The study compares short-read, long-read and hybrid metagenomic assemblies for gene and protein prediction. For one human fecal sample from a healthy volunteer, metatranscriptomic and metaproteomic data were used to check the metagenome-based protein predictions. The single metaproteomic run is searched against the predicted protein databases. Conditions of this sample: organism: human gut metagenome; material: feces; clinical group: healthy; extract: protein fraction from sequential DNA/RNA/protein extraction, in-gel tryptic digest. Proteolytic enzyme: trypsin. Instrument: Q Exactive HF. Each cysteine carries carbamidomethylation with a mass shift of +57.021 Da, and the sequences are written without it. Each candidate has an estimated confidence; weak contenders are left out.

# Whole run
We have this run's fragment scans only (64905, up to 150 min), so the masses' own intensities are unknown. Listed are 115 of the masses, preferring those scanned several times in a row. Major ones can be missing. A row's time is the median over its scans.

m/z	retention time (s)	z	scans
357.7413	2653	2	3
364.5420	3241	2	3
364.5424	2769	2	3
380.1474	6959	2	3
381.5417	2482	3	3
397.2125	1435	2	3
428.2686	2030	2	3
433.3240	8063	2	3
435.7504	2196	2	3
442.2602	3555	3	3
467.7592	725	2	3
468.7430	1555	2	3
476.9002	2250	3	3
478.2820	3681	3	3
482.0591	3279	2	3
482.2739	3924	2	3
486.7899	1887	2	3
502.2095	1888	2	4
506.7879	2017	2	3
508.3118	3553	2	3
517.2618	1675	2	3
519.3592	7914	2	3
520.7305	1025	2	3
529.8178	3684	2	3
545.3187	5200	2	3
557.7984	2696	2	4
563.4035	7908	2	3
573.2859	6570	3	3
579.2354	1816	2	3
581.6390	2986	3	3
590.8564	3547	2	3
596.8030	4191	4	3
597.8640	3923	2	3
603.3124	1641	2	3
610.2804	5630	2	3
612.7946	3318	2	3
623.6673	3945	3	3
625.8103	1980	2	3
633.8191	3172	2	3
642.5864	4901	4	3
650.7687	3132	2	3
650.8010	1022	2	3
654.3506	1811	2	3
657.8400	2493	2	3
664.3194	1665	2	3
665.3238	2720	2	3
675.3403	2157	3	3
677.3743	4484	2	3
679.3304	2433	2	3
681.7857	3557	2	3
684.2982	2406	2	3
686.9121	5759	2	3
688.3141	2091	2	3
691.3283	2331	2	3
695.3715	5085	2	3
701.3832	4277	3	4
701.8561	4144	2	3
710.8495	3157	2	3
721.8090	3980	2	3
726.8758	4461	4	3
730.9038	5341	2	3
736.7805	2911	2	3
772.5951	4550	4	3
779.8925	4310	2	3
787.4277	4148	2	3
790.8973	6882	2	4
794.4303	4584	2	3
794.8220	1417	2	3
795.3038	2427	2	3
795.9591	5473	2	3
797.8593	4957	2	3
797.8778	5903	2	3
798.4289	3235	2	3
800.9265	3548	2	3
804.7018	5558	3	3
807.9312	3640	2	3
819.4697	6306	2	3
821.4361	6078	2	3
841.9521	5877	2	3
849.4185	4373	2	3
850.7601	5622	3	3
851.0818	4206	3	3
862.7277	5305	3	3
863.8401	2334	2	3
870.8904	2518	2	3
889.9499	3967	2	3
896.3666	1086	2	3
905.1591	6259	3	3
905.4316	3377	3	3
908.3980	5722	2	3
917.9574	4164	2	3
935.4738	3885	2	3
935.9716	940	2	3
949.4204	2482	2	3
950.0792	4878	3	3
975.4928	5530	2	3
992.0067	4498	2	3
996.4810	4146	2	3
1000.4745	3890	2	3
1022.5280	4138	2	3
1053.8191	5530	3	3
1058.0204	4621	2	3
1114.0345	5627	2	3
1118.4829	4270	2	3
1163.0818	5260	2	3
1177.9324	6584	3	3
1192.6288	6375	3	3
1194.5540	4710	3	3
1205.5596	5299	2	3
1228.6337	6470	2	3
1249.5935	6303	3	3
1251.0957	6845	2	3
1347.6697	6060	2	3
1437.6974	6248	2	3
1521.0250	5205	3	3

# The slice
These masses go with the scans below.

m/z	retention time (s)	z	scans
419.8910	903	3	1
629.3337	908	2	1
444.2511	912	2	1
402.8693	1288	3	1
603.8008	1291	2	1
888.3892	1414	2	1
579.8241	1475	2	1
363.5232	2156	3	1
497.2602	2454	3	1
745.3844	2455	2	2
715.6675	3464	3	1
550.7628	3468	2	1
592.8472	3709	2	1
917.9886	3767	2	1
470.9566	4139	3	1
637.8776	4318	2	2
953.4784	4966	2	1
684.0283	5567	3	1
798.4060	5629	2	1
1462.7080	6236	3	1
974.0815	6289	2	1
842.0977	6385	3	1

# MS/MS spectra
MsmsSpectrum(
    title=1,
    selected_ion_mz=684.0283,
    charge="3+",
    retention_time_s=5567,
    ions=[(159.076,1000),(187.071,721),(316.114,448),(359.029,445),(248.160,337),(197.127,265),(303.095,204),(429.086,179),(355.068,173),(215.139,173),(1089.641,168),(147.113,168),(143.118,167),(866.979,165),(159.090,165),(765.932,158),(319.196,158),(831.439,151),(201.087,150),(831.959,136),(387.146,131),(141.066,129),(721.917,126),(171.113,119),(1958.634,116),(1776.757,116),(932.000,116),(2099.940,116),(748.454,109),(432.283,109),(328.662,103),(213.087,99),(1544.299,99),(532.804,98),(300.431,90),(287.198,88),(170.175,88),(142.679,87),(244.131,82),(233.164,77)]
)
Candidate: DAEAMAEQLKDVTLTIATK at M+2 (0.99)
What each peak is: 159.08 -> a2, 187.07 -> b2, 316.11 -> b3, 248.16 -> y2, 197.13 -> int TL-18, 215.14 -> int TL, 1089.64 -> y10, 147.11 -> y1, 866.98 -> y16^2, 765.93 -> y14^2, 319.20 -> y3, 201.09 -> int AE, 387.15 -> b4, 721.92 -> y13-17^2, 432.28 -> y4, 244.13 -> int KD

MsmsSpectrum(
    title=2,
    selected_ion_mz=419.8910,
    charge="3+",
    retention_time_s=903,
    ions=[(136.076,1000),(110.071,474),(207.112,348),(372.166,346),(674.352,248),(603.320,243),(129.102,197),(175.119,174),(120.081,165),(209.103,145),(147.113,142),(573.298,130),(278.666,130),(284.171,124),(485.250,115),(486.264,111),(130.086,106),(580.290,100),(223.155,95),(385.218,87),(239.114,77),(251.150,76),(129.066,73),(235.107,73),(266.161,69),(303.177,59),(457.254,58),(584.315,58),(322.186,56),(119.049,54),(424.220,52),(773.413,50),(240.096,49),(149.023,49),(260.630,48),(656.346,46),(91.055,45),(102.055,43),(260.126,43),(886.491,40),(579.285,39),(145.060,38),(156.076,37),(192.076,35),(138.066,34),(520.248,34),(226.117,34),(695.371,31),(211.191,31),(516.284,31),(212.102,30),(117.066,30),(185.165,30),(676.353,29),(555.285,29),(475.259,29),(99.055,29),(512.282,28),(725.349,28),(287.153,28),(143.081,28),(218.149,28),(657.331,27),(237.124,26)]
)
Candidate: YAHIVTSTTHK (0.99)
What each peak is: 136.08 -> immonium Y, 110.07 -> immonium H, 207.11 -> a2, 372.17 -> b3, 129.10 -> y1-18, 209.10 -> int AH, 147.11 -> y1, 573.30 -> y5, 284.17 -> y2, 485.25 -> b4, 486.26 -> y4, 130.09 -> y1-17, 223.16 -> int HI-28, 385.22 -> y3, 239.11 -> int TH, 251.15 -> int HI, 235.11 -> b2, 266.16 -> y2-18, 457.25 -> a4, 584.32 -> b5, 322.19 -> int AHI, 773.41 -> y7, 886.49 -> y8, 555.29 -> y5-18, 512.28 -> y9^2, 287.15 -> y5^2

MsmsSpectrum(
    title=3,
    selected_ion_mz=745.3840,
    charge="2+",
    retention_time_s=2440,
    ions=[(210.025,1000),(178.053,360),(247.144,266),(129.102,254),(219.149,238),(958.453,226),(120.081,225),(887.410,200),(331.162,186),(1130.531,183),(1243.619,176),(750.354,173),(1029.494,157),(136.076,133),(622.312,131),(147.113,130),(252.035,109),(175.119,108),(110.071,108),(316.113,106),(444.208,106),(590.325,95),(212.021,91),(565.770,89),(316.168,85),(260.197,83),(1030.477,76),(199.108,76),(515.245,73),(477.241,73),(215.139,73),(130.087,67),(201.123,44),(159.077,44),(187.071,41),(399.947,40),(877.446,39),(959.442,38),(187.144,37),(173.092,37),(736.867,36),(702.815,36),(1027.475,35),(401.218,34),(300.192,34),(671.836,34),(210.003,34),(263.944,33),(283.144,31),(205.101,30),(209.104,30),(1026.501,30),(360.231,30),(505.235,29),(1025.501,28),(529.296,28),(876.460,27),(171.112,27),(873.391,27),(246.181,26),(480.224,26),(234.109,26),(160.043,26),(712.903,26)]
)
Candidate: FVLTAAHCISNTR (0.99)
What each peak is: 247.14 -> b2, 219.15 -> a2, 958.45 -> y8, 120.08 -> immonium F, 887.41 -> y7, 1130.53 -> y10, 1243.62 -> y11, 750.35 -> y6, 1029.49 -> y9, 622.31 -> y11^2, 175.12 -> y1, 110.07 -> immonium H, 444.21 -> y7^2, 590.33 -> y5, 565.77 -> y10^2, 515.25 -> y9^2, 477.24 -> y4, 215.14 -> int LT, 201.12 -> int IS, 187.14 -> int LT-28, 173.09 -> int TA, 736.87 -> p-17^2, 671.84 -> y12^2, 209.10 -> int AH, 360.23 -> b3

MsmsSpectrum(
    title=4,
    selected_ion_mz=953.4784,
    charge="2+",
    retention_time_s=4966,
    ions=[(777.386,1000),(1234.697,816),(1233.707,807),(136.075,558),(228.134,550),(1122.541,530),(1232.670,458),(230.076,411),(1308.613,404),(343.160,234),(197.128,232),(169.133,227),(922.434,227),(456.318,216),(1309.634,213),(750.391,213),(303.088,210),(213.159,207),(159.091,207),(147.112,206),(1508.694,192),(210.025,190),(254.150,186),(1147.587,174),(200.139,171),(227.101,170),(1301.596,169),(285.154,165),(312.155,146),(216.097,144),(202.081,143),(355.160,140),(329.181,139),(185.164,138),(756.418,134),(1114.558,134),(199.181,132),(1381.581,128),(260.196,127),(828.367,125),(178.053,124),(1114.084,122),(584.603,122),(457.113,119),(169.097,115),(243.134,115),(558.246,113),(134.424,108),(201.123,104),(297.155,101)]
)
Candidate: NIGLEAWTVGDATFQQR (0.90)
What each peak is: 228.13 -> b2, 1122.54 -> y10, 1308.61 -> y11, 343.16 -> int VGDA, 922.43 -> y8, 750.39 -> y6, 159.09 -> immonium W, 1508.69 -> y13, 200.14 -> a2, 285.15 -> b3

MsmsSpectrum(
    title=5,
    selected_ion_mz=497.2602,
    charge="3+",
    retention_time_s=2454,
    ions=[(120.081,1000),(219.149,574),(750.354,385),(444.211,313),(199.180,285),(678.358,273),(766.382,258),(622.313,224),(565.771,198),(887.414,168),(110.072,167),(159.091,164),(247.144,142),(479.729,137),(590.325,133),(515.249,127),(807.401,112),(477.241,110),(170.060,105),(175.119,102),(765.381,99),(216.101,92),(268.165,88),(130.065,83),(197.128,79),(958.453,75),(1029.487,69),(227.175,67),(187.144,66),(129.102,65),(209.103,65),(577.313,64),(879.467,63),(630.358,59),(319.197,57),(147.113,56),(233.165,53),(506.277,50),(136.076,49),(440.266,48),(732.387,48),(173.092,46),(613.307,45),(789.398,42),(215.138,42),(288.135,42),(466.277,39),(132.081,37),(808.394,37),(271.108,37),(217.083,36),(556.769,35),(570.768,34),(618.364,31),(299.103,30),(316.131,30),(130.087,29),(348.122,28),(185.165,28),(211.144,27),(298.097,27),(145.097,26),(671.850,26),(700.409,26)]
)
The same neutral mass as scan 3, in a different charge state and at about the same time. The peaks in common include that scan's y7, y7^2, y8, y9, y9^2, y10^2, y11^2 and y12^2.
Candidate: FVLTAAHCISNTR (0.99)
What each peak is: 120.08 -> immonium F, 219.15 -> a2, 750.35 -> y6, 444.21 -> y7^2, 622.31 -> y11^2, 565.77 -> y10^2, 887.41 -> y7, 110.07 -> immonium H, 247.14 -> b2, 479.73 -> y8^2, 590.33 -> y5, 515.25 -> y9^2, 477.24 -> y4, 175.12 -> y1, 197.13 -> int LT-18, 958.45 -> y8, 1029.49 -> y9, 187.14 -> int LT-28, 209.10 -> int AH, 173.09 -> int TA, 613.31 -> y11-18^2, 215.14 -> int LT, 556.77 -> y10-18^2, 298.10 -> int HC, 145.10 -> int TA-28, 671.85 -> y12^2

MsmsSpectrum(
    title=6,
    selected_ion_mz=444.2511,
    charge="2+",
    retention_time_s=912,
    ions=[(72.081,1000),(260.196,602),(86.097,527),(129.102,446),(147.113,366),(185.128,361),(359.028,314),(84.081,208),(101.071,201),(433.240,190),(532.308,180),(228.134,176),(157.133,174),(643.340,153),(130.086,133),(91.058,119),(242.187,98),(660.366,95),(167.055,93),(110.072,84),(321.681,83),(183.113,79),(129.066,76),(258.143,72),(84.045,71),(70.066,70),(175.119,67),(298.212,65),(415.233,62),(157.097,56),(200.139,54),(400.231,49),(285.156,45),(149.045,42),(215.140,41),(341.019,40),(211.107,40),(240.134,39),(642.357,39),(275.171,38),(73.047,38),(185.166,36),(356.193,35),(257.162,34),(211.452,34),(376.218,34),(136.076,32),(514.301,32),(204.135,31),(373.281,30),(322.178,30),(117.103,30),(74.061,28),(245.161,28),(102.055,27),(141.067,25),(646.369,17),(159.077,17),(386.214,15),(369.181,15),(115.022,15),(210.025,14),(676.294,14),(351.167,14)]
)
Candidate: AGVQVGTQK (0.99)
What each peak is: 72.08 -> immonium V, 129.10 -> y1-18, 147.11 -> y1, 84.08 -> immonium K-17, 101.07 -> a2, 433.24 -> y4, 532.31 -> y5, 228.13 -> b3, 643.34 -> y6-17, 130.09 -> y1-17, 660.37 -> y6, 321.68 -> y6-18^2, 129.07 -> b2, 258.14 -> y2-17, 84.05 -> immonium Q-17, 415.23 -> y4-18, 157.10 -> int GV, 200.14 -> a3, 285.16 -> int GVQ, 642.36 -> y6-18, 275.17 -> y2, 356.19 -> b4, 257.16 -> y2-18, 376.22 -> y3, 514.30 -> y5-18, 322.18 -> y6-17^2, 74.06 -> immonium T, 141.07 -> int GT-18, 159.08 -> int GT

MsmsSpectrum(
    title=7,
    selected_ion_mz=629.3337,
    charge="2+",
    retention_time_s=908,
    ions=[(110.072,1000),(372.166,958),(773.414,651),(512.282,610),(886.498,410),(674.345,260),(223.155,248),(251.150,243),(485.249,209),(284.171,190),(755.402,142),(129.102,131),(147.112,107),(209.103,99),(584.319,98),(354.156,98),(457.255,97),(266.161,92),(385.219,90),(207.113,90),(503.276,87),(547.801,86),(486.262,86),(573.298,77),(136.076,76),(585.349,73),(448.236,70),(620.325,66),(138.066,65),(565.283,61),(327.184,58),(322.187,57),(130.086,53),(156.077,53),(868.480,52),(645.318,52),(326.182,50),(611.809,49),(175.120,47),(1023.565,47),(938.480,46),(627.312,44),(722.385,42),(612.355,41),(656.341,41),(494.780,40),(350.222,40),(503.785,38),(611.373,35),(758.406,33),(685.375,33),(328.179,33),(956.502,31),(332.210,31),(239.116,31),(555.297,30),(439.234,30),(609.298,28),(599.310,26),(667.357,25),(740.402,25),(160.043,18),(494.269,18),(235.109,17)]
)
The same neutral mass as scan 2, in a different charge state and at about the same time. The peaks in common include that scan's y1, y2, y3, y4, y5, y7, y8 and y9^2.
Candidate: YAHIVTSTTHK (0.99)
What each peak is: 110.07 -> immonium H, 372.17 -> b3, 773.41 -> y7, 512.28 -> y9^2, 886.50 -> y8, 674.35 -> y6, 223.16 -> int HI-28, 251.15 -> int HI, 485.25 -> b4, 284.17 -> y2, 755.40 -> y7-18, 129.10 -> y1-18, 147.11 -> y1, 209.10 -> int AH, 584.32 -> b5, 354.16 -> b3-18, 457.26 -> a4, 266.16 -> y2-18, 385.22 -> y3, 207.11 -> a2, 503.28 -> y9-18^2, 547.80 -> y10^2, 486.26 -> y4, 573.30 -> y5, 136.08 -> immonium Y, 620.33 -> p-18^2, 322.19 -> int AHI, 130.09 -> y1-17, 868.48 -> y8-18, 1023.57 -> y9, 656.34 -> y6-18, 239.12 -> int TH, 667.36 -> b6-18, 235.11 -> b2

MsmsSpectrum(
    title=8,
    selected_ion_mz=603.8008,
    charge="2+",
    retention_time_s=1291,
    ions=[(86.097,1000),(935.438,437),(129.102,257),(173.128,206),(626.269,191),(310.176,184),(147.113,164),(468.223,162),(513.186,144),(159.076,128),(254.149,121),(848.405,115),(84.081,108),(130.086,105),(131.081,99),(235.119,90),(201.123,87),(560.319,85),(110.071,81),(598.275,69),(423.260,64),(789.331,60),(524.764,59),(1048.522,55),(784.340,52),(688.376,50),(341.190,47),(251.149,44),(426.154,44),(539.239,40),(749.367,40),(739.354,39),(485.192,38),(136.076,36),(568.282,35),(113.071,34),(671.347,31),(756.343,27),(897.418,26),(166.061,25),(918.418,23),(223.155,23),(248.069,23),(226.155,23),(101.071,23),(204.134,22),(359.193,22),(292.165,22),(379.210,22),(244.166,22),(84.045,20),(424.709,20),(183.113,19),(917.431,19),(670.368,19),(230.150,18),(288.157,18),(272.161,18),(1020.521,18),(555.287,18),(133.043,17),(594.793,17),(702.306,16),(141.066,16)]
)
Candidate: ASISCQHIYK (0.99)
What each peak is: 86.10 -> immonium L/I, 935.44 -> y7, 129.10 -> y1-18, 173.13 -> int SI-28, 310.18 -> y2, 147.11 -> y1, 468.22 -> y7^2, 513.19 -> int SCQH, 159.08 -> b2, 254.15 -> b3-18, 848.41 -> y6, 84.08 -> immonium K-17, 130.09 -> y1-17, 131.08 -> a2, 201.12 -> int SI, 560.32 -> y4, 110.07 -> immonium H, 423.26 -> y3, 524.76 -> y8^2, 1048.52 -> y8, 784.34 -> b7, 688.38 -> y5, 251.15 -> int HI, 426.15 -> int CQH, 539.24 -> int CQHI, 136.08 -> immonium Y, 568.28 -> y9^2, 671.35 -> y5-17, 756.34 -> a7, 897.42 -> b8, 918.42 -> y7-17, 223.16 -> int HI-28, 248.07 -> int SC, 101.07 -> immonium Q, 359.19 -> b4, 292.17 -> y2-18, 379.21 -> int QHI, 244.17 -> a3, 84.05 -> immonium Q-17, 424.71 -> y6^2, 183.11 -> int SI-18, 917.43 -> y7-18, 288.16 -> int SIS, 272.16 -> b3, 133.04 -> immonium C(cam), 594.79 -> p-18^2, 141.07 -> b2-18
Likely also present: TKPHVNIGTIGHVDHGK (3+), giving 204.13 -> y2, 230.15 -> b2, 341.19 -> y3, 555.29 -> y5, 749.37 -> y7, 1020.52 -> y10

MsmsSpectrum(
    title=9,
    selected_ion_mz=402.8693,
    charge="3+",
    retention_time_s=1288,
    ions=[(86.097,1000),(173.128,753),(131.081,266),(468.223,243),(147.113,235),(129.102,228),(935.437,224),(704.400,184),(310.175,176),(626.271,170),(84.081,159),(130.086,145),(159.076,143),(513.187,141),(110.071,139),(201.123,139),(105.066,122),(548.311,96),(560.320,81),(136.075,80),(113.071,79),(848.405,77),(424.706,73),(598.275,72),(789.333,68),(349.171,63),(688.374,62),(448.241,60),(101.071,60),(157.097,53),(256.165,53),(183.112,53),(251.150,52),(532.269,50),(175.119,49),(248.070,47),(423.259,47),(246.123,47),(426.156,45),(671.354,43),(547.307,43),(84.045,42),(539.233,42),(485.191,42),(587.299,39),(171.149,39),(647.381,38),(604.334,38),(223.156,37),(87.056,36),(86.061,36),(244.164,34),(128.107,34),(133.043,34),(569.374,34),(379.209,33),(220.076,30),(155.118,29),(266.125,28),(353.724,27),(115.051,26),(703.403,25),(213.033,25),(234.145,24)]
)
The same neutral mass as scan 8, in a different charge state and at about the same time. Recurring here: scan 8's y2, y3, y4, y5, y6, y6^2, y7 and y7^2.
Candidate: ASISCQHIYK (0.99)
What each peak is: 86.10 -> immonium L/I, 173.13 -> int SI-28, 131.08 -> a2, 468.22 -> y7^2, 147.11 -> y1, 129.10 -> y1-18, 935.44 -> y7, 310.18 -> y2, 84.08 -> immonium K-17, 130.09 -> y1-17, 159.08 -> b2, 513.19 -> int SCQH, 110.07 -> immonium H, 201.12 -> int SI, 560.32 -> y4, 136.08 -> immonium Y, 848.41 -> y6, 424.71 -> y6^2, 688.37 -> y5, 101.07 -> immonium Q, 183.11 -> int SI-18, 251.15 -> int HI, 248.07 -> int SC, 423.26 -> y3, 426.16 -> int CQH, 671.35 -> y5-17, 84.05 -> immonium Q-17, 223.16 -> int HI-28, 244.16 -> a3, 133.04 -> immonium C(cam), 379.21 -> int QHI, 220.08 -> int SC-28, 266.13 -> int QH
Likely also present: VGVVVSDK (2+), giving 157.10 -> b2, 256.17 -> b3, 349.17 -> y3, 448.24 -> y4, 547.31 -> y5

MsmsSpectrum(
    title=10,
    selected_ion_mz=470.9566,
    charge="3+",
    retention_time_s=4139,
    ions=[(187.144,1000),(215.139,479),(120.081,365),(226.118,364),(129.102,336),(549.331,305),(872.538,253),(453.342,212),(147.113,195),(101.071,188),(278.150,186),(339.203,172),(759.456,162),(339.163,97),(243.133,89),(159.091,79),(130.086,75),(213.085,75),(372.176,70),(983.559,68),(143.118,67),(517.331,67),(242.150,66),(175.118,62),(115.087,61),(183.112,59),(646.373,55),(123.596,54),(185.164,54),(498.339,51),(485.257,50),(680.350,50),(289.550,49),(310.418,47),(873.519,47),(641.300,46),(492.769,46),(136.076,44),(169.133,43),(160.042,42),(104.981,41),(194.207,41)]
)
Candidate: TLVPQIIEELKK (0.98)
What each peak is: 187.14 -> a2, 215.14 -> b2, 226.12 -> int PQ, 129.10 -> y1-18, 549.33 -> y9^2, 872.54 -> y7, 147.11 -> y1, 101.07 -> immonium Q, 339.20 -> int PQI, 759.46 -> y6, 243.13 -> int IE, 130.09 -> y1-17, 372.18 -> int IEE, 983.56 -> y8-17, 517.33 -> y4, 242.15 -> int QI, 646.37 -> y5, 485.26 -> int IIEE

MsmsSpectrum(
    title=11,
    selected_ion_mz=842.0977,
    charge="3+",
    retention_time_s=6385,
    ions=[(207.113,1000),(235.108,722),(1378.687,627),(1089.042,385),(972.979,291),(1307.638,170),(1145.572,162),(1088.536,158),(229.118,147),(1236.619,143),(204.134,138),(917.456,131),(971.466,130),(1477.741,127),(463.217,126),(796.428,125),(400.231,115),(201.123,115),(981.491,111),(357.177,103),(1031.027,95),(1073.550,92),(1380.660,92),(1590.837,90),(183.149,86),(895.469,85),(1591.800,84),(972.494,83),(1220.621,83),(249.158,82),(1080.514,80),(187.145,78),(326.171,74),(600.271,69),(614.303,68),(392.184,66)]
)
Candidate: AYIDVQNELVAAYNELRDELGK at M+1 (0.99)
What each peak is: 207.11 -> a2, 235.11 -> b2, 1378.69 -> y12, 1089.04 -> y19^2 13C, 972.98 -> b17-18^2, 1307.64 -> y11, 1145.57 -> b10, 1088.54 -> y19^2, 229.12 -> int ID, 1236.62 -> y10, 204.13 -> y2, 917.46 -> y16^2, 1477.74 -> y13, 463.22 -> b4, 201.12 -> int ID-28, 981.49 -> y17^2, 357.18 -> int NEL, 1031.03 -> y18^2, 1073.55 -> y9, 1590.84 -> y14, 972.49 -> y17-18^2

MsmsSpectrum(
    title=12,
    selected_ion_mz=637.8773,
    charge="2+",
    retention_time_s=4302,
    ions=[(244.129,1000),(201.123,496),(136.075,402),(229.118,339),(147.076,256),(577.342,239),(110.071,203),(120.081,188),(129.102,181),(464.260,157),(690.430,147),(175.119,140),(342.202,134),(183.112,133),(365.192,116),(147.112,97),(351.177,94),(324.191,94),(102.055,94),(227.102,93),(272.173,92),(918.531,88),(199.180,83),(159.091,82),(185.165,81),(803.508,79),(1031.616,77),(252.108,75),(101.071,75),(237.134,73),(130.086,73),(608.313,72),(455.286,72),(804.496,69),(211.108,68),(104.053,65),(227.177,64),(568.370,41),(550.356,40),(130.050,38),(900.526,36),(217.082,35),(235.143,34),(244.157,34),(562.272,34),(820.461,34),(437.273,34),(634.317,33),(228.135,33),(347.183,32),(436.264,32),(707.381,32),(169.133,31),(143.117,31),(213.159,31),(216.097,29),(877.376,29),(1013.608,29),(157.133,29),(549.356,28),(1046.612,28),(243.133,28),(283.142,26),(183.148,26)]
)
Candidate: EVLLLVHNLPQ (0.99)
What each peak is: 244.13 -> y2, 201.12 -> a2, 229.12 -> b2, 147.08 -> y1, 110.07 -> immonium H, 464.26 -> int LVHN, 342.20 -> b3, 365.19 -> int HNL, 351.18 -> int VHN, 324.19 -> b3-18, 102.06 -> a1, 227.10 -> y2-17, 918.53 -> b8, 199.18 -> int LL-28, 185.17 -> int VL-28, 1031.62 -> b9, 252.11 -> int HN, 101.07 -> immonium Q, 237.13 -> int VH, 608.31 -> y5, 455.29 -> b4, 804.50 -> b7, 211.11 -> b2-18, 227.18 -> int LL, 568.37 -> b5, 550.36 -> b5-18, 130.05 -> y1-17, 900.53 -> b8-18, 820.46 -> y7, 437.27 -> b4-18, 228.14 -> int NL, 707.38 -> y6, 213.16 -> int VL, 1013.61 -> b9-18

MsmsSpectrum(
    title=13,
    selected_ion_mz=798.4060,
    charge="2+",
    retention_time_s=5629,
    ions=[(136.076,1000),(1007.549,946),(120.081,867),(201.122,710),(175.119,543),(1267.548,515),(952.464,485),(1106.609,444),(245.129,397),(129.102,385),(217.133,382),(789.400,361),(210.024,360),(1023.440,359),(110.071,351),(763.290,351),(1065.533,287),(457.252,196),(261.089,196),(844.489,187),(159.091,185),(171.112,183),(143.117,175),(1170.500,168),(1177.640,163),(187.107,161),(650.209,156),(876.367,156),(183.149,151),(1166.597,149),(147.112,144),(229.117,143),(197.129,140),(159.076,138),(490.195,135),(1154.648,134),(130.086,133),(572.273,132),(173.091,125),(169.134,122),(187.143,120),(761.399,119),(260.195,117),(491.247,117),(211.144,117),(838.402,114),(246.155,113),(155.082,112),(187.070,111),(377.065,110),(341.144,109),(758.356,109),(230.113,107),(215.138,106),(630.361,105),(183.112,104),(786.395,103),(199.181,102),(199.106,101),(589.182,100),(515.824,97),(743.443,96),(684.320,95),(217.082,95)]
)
Candidate: TGMEAVYTLLNIDR (0.99)
What each peak is: 136.08 -> immonium Y, 1007.55 -> y8, 175.12 -> y1, 1106.61 -> y9, 789.40 -> p-18^2, 844.49 -> y7, 1177.64 -> y10, 159.08 -> b2, 490.20 -> b5, 630.36 -> y5, 743.44 -> y6

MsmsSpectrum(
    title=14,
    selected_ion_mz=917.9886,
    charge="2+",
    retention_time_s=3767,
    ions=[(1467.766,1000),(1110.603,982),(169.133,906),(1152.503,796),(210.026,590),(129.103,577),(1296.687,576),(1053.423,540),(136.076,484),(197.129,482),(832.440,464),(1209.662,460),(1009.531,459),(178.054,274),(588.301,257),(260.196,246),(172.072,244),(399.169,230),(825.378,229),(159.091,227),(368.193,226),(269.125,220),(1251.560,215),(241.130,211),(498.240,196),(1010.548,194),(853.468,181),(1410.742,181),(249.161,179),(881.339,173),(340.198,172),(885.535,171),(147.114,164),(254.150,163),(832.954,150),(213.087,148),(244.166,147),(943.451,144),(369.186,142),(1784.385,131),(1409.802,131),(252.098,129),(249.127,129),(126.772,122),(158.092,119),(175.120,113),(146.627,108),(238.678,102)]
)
Candidate: GNPVGNSVTGVYETTVLK (0.90)
What each peak is: 1467.77 -> y14, 1110.60 -> y10, 129.10 -> y1-18, 1296.69 -> y12, 136.08 -> immonium Y, 832.44 -> y16^2, 1209.66 -> y11, 260.20 -> y2, 172.07 -> b2, 368.19 -> b4, 269.13 -> b3, 241.13 -> a3, 853.47 -> y7, 1410.74 -> y13, 340.20 -> a4, 147.11 -> y1, 254.15 -> int PVG, 252.10 -> b3-17

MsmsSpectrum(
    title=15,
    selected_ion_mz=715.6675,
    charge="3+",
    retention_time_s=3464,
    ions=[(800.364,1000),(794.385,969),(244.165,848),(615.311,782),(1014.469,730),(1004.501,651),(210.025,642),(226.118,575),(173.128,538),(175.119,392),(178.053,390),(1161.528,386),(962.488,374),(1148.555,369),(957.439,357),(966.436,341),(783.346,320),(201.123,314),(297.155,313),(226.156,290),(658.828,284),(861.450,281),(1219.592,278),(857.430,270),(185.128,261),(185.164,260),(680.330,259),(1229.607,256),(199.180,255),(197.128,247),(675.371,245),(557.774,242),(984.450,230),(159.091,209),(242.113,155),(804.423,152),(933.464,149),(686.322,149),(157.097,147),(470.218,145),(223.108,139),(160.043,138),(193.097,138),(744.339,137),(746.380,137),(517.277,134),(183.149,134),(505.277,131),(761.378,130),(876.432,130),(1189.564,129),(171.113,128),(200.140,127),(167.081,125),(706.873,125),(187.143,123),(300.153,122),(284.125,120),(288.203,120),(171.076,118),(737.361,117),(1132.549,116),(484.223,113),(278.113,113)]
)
Candidate: IGTHYNNPSFGYGGYCLPK (0.99)
What each peak is: 800.36 -> b7, 794.39 -> y7, 244.17 -> y2, 1014.47 -> y9, 1161.53 -> y10, 957.44 -> y8, 966.44 -> b9-18, 783.35 -> b7-17, 226.16 -> y2-18, 984.45 -> b9, 686.32 -> b6, 517.28 -> y4, 171.11 -> b2, 737.36 -> y6, 278.11 -> int GYG

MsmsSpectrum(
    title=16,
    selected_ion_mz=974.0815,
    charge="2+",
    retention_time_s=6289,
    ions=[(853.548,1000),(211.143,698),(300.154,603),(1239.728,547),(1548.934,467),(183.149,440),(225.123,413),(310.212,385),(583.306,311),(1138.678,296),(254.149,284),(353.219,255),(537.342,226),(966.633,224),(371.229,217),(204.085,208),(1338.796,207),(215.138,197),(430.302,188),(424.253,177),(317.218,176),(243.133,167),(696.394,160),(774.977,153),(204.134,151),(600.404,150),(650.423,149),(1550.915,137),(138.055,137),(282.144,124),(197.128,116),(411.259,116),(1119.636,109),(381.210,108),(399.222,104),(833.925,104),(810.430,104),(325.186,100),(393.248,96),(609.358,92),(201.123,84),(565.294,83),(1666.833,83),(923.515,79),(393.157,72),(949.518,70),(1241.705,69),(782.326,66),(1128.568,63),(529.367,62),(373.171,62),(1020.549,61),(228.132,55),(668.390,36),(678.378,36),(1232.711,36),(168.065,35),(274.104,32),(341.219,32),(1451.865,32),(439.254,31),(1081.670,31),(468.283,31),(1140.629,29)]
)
Candidate: ELGVPLVTGDIPGVAVILGK (0.99)
What each peak is: 853.55 -> y9, 211.14 -> int PL, 300.15 -> b3, 1239.73 -> y13, 1548.93 -> y16, 183.15 -> int PL-28, 225.12 -> b2-18, 310.21 -> int VPL, 583.31 -> int PLVTGD, 1138.68 -> y12, 254.15 -> int GVP, 537.34 -> int PGVAVI, 966.63 -> y10, 371.23 -> a4, 1338.80 -> y14, 215.14 -> a2, 430.30 -> y4, 424.25 -> int PGVAV, 317.22 -> y3, 243.13 -> b2, 774.98 -> y16^2, 204.13 -> y2, 600.40 -> y6, 282.14 -> b3-18, 197.13 -> int VP, 411.26 -> int PLVT, 381.21 -> b4-18, 399.22 -> b4, 325.19 -> int PGVA, 609.36 -> b6, 201.12 -> int VT, 529.37 -> y5, 373.17 -> int VTGD, 228.13 -> int GVA, 274.10 -> int TGD, 468.28 -> int PLVTG

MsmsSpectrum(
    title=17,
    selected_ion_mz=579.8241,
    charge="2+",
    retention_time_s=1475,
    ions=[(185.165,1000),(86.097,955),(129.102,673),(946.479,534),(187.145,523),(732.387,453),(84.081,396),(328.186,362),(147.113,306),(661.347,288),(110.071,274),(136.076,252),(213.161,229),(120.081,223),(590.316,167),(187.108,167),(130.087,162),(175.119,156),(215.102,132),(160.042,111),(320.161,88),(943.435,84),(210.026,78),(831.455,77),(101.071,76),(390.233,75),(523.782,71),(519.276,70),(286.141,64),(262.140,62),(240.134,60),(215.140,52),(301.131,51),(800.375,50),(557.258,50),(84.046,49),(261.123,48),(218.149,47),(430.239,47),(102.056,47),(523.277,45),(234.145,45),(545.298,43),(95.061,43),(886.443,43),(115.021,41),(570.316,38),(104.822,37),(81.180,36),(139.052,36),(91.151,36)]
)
Candidate: LVDVAAAEKDK (0.99)
What each peak is: 185.17 -> a2, 86.10 -> immonium L/I, 129.10 -> y1-18, 946.48 -> y9, 732.39 -> y7, 84.08 -> immonium K-17, 328.19 -> b3, 147.11 -> y1, 661.35 -> y6, 213.16 -> b2, 590.32 -> y5, 187.11 -> int VD-28, 130.09 -> y1-17, 215.10 -> int VD, 831.46 -> y8, 390.23 -> y3, 519.28 -> y4, 286.14 -> int DVA, 262.14 -> y2, 84.05 -> immonium E-18, 102.06 -> immonium E, 523.28 -> y10^2

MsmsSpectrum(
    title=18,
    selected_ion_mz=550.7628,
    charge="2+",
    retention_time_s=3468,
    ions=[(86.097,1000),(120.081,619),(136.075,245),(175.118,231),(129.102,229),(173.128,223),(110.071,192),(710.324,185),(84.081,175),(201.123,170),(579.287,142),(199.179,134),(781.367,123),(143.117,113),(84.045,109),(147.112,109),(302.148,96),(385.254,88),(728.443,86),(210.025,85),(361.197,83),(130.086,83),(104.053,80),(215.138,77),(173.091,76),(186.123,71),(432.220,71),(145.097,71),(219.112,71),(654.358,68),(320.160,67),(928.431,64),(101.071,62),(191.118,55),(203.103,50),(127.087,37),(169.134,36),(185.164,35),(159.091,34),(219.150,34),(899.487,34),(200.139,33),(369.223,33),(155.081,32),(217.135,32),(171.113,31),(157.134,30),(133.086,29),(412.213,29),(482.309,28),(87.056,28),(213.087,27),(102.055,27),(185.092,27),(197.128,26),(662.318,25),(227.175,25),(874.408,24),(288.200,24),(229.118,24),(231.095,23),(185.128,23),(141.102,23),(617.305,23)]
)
Candidate: ATFAMFGAER (0.99)
What each peak is: 120.08 -> immonium F, 175.12 -> y1, 710.32 -> y6, 579.29 -> y5, 781.37 -> y7, 84.05 -> immonium E-18, 302.15 -> b3-18, 104.05 -> immonium M, 173.09 -> b2, 432.22 -> y4, 145.10 -> a2, 320.16 -> b3, 928.43 -> y8, 155.08 -> b2-18, 102.06 -> immonium E

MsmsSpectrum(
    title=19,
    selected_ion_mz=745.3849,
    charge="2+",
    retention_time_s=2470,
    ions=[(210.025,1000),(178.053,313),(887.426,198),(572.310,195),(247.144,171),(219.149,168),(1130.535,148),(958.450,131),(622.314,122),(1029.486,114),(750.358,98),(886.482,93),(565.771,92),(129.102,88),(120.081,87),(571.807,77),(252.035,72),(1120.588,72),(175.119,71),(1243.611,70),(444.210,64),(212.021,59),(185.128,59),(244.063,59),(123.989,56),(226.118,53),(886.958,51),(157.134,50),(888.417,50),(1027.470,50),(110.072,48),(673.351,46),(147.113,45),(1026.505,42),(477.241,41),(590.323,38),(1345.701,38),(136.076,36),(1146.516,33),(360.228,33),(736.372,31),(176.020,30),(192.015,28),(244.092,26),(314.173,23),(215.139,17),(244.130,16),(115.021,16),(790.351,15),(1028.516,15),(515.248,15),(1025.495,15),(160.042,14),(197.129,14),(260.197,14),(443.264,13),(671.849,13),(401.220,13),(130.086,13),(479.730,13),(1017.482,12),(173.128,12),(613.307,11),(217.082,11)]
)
The same precursor as scan 3. Shared peaks include that scan's y8, y9, y9^2, y10, y10^2, y11, y11^2 and y12^2.
Candidate: FVLTAAHCISNTR (0.99)
What each peak is: 572.31 -> y5-18, 247.14 -> b2, 219.15 -> a2, 1130.54 -> y10, 958.45 -> y8, 622.31 -> y11^2, 1029.49 -> y9, 750.36 -> y6, 565.77 -> y10^2, 120.08 -> immonium F, 175.12 -> y1, 1243.61 -> y11, 444.21 -> y7^2, 226.12 -> int TAA-18, 110.07 -> immonium H, 477.24 -> y4, 590.32 -> y5, 360.23 -> b3, 736.37 -> p-18^2, 215.14 -> int LT, 244.13 -> int TAA, 515.25 -> y9^2, 197.13 -> int LT-18, 443.26 -> b4-18, 671.85 -> y12^2, 479.73 -> y8^2, 613.31 -> y11-18^2

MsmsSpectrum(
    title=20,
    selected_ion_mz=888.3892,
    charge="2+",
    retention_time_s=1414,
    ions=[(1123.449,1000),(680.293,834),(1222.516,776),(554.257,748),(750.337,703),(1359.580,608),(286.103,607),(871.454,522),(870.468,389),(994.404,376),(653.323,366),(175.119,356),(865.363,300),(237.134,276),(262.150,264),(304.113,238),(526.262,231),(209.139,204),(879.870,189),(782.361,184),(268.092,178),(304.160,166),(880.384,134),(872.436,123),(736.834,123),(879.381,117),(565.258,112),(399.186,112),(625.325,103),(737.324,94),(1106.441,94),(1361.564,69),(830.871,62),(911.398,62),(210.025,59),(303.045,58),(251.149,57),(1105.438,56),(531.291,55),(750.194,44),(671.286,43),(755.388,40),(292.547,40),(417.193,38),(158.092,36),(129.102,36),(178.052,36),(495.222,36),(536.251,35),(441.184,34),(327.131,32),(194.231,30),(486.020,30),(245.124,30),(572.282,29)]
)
Candidate: DSTIHVEEN[Deamidated]GQSSESR (0.99)
What each peak is: 1123.45 -> y10, 680.29 -> y12^2, 1222.52 -> y11, 554.26 -> b5, 750.34 -> y7, 1359.58 -> y12, 286.10 -> b3-18, 994.40 -> y9, 653.32 -> b6, 175.12 -> y1, 865.36 -> y8, 237.13 -> int HV, 262.15 -> y2, 304.11 -> b3, 526.26 -> a5, 209.14 -> int HV-28, 879.87 -> p-17^2, 782.36 -> b7, 736.83 -> y13^2, 879.38 -> p-18^2, 565.26 -> y5, 399.19 -> b4-18, 625.33 -> a6, 830.87 -> y15^2, 911.40 -> b8, 251.15 -> int IH, 1105.44 -> y10-18, 671.29 -> y12-18^2, 417.19 -> b4, 158.09 -> y1-17, 495.22 -> int HVEE, 536.25 -> b5-18, 245.12 -> y2-17

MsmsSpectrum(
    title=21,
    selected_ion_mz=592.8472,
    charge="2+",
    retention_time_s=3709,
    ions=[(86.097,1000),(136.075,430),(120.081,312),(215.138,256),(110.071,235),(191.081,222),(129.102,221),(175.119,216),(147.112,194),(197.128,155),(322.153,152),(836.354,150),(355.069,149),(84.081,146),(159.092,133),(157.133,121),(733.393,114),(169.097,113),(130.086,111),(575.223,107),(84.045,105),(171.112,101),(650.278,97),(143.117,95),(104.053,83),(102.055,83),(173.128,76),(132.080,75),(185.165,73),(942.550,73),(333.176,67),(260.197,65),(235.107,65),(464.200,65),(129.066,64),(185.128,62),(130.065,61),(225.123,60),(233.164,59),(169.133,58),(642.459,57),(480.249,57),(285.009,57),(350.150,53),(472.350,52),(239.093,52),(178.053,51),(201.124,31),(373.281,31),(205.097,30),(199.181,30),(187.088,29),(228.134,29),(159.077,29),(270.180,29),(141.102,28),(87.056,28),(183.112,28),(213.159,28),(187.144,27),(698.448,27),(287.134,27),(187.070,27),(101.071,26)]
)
Candidate: EIGNEGIVLLK (0.90)
What each peak is: 86.10 -> immonium L/I, 215.14 -> a2, 129.10 -> y1-18, 147.11 -> y1, 84.08 -> immonium K-17, 130.09 -> y1-17, 84.05 -> immonium E-18, 102.06 -> a1, 942.55 -> y9, 260.20 -> y2, 225.12 -> b2-18, 642.46 -> y6, 472.35 -> y4, 373.28 -> y3, 270.18 -> int GIV, 87.06 -> immonium N

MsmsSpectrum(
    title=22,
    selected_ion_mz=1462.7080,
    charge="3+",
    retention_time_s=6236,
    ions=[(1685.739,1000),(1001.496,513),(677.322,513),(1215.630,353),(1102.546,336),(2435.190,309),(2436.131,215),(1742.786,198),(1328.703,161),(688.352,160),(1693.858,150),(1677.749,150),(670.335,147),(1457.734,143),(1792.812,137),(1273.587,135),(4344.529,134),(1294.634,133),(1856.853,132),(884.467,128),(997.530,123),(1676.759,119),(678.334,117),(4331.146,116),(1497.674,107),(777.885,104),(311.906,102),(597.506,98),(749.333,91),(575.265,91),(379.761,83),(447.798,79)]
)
Candidate: TTDVTGIITLPEGTEMCMPGDNVQMHVELLTPVAMEEGLR at M+1 (0.60); or anything else (0.40)
What each peak is: 1685.74 -> y30^2, 1001.50 -> y9, 1215.63 -> y11, 1102.55 -> y10, 2435.19 -> y22, 1328.70 -> y12, 688.35 -> b7, 1693.86 -> y15, 670.34 -> b7-18, 1457.73 -> y13, 1792.81 -> y32^2, 884.47 -> b9-18, 997.53 -> b10-18, 1676.76 -> y30-18^2, 575.27 -> b6

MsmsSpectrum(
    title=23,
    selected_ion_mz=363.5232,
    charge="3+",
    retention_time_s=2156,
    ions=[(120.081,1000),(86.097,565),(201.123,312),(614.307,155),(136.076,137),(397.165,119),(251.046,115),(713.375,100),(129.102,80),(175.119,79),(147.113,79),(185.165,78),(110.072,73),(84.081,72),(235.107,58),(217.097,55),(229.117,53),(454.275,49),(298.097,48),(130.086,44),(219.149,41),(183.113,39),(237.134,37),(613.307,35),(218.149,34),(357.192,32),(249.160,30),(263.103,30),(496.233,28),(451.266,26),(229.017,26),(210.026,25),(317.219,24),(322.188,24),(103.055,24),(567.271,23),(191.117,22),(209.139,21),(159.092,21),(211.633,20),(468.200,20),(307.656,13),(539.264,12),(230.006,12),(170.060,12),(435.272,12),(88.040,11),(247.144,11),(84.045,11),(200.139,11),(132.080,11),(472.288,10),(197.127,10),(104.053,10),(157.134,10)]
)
Candidate: FDIVCHVAK (0.99)
What each peak is: 120.08 -> immonium F, 86.10 -> immonium L/I, 201.12 -> y2-17, 614.31 -> y5, 397.17 -> int VCH, 713.38 -> y6, 129.10 -> y1-18, 147.11 -> y1, 110.07 -> immonium H, 84.08 -> immonium K-17, 235.11 -> a2, 229.12 -> int DI, 454.28 -> y4, 298.10 -> int CH, 130.09 -> y1-17, 237.13 -> int HV, 218.15 -> y2, 357.19 -> y6^2, 263.10 -> b2, 496.23 -> int VCHV, 317.22 -> y3, 209.14 -> int HV-28, 468.20 -> int CHVA, 307.66 -> y5^2, 88.04 -> immonium D, 200.14 -> y2-18

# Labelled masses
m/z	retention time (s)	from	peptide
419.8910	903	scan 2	YAHIVTSTTHK
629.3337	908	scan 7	YAHIVTSTTHK
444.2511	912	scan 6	AGVQVGTQK
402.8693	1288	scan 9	ASISCQHIYK
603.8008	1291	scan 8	ASISCQHIYK
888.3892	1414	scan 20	DSTIHVEEN[Deamidated]GQSSESR
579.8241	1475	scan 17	LVDVAAAEKDK
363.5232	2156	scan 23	FDIVCHVAK
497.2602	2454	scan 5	FVLTAAHCISNTR
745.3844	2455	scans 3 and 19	FVLTAAHCISNTR
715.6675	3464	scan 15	IGTHYNNPSFGYGGYCLPK
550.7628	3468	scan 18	ATFAMFGAER
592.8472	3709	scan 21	EIGNEGIVLLK
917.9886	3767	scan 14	GNPVGNSVTGVYETTVLK
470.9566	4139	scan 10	TLVPQIIEELKK
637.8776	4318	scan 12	EVLLLVHNLPQ
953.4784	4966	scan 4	NIGLEAWTVGDATFQQR
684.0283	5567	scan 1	DAEAMAEQLKDVTLTIATK at M+2
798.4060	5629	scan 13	TGMEAVYTLLNIDR
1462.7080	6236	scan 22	TTDVTGIITLPEGTEMCMPGDNVQMHVELLTPVAMEEGLR at M+1 (uncertain)
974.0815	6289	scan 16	ELGVPLVTGDIPGVAVILGK
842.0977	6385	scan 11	AYIDVQNELVAAYNELRDELGK at M+1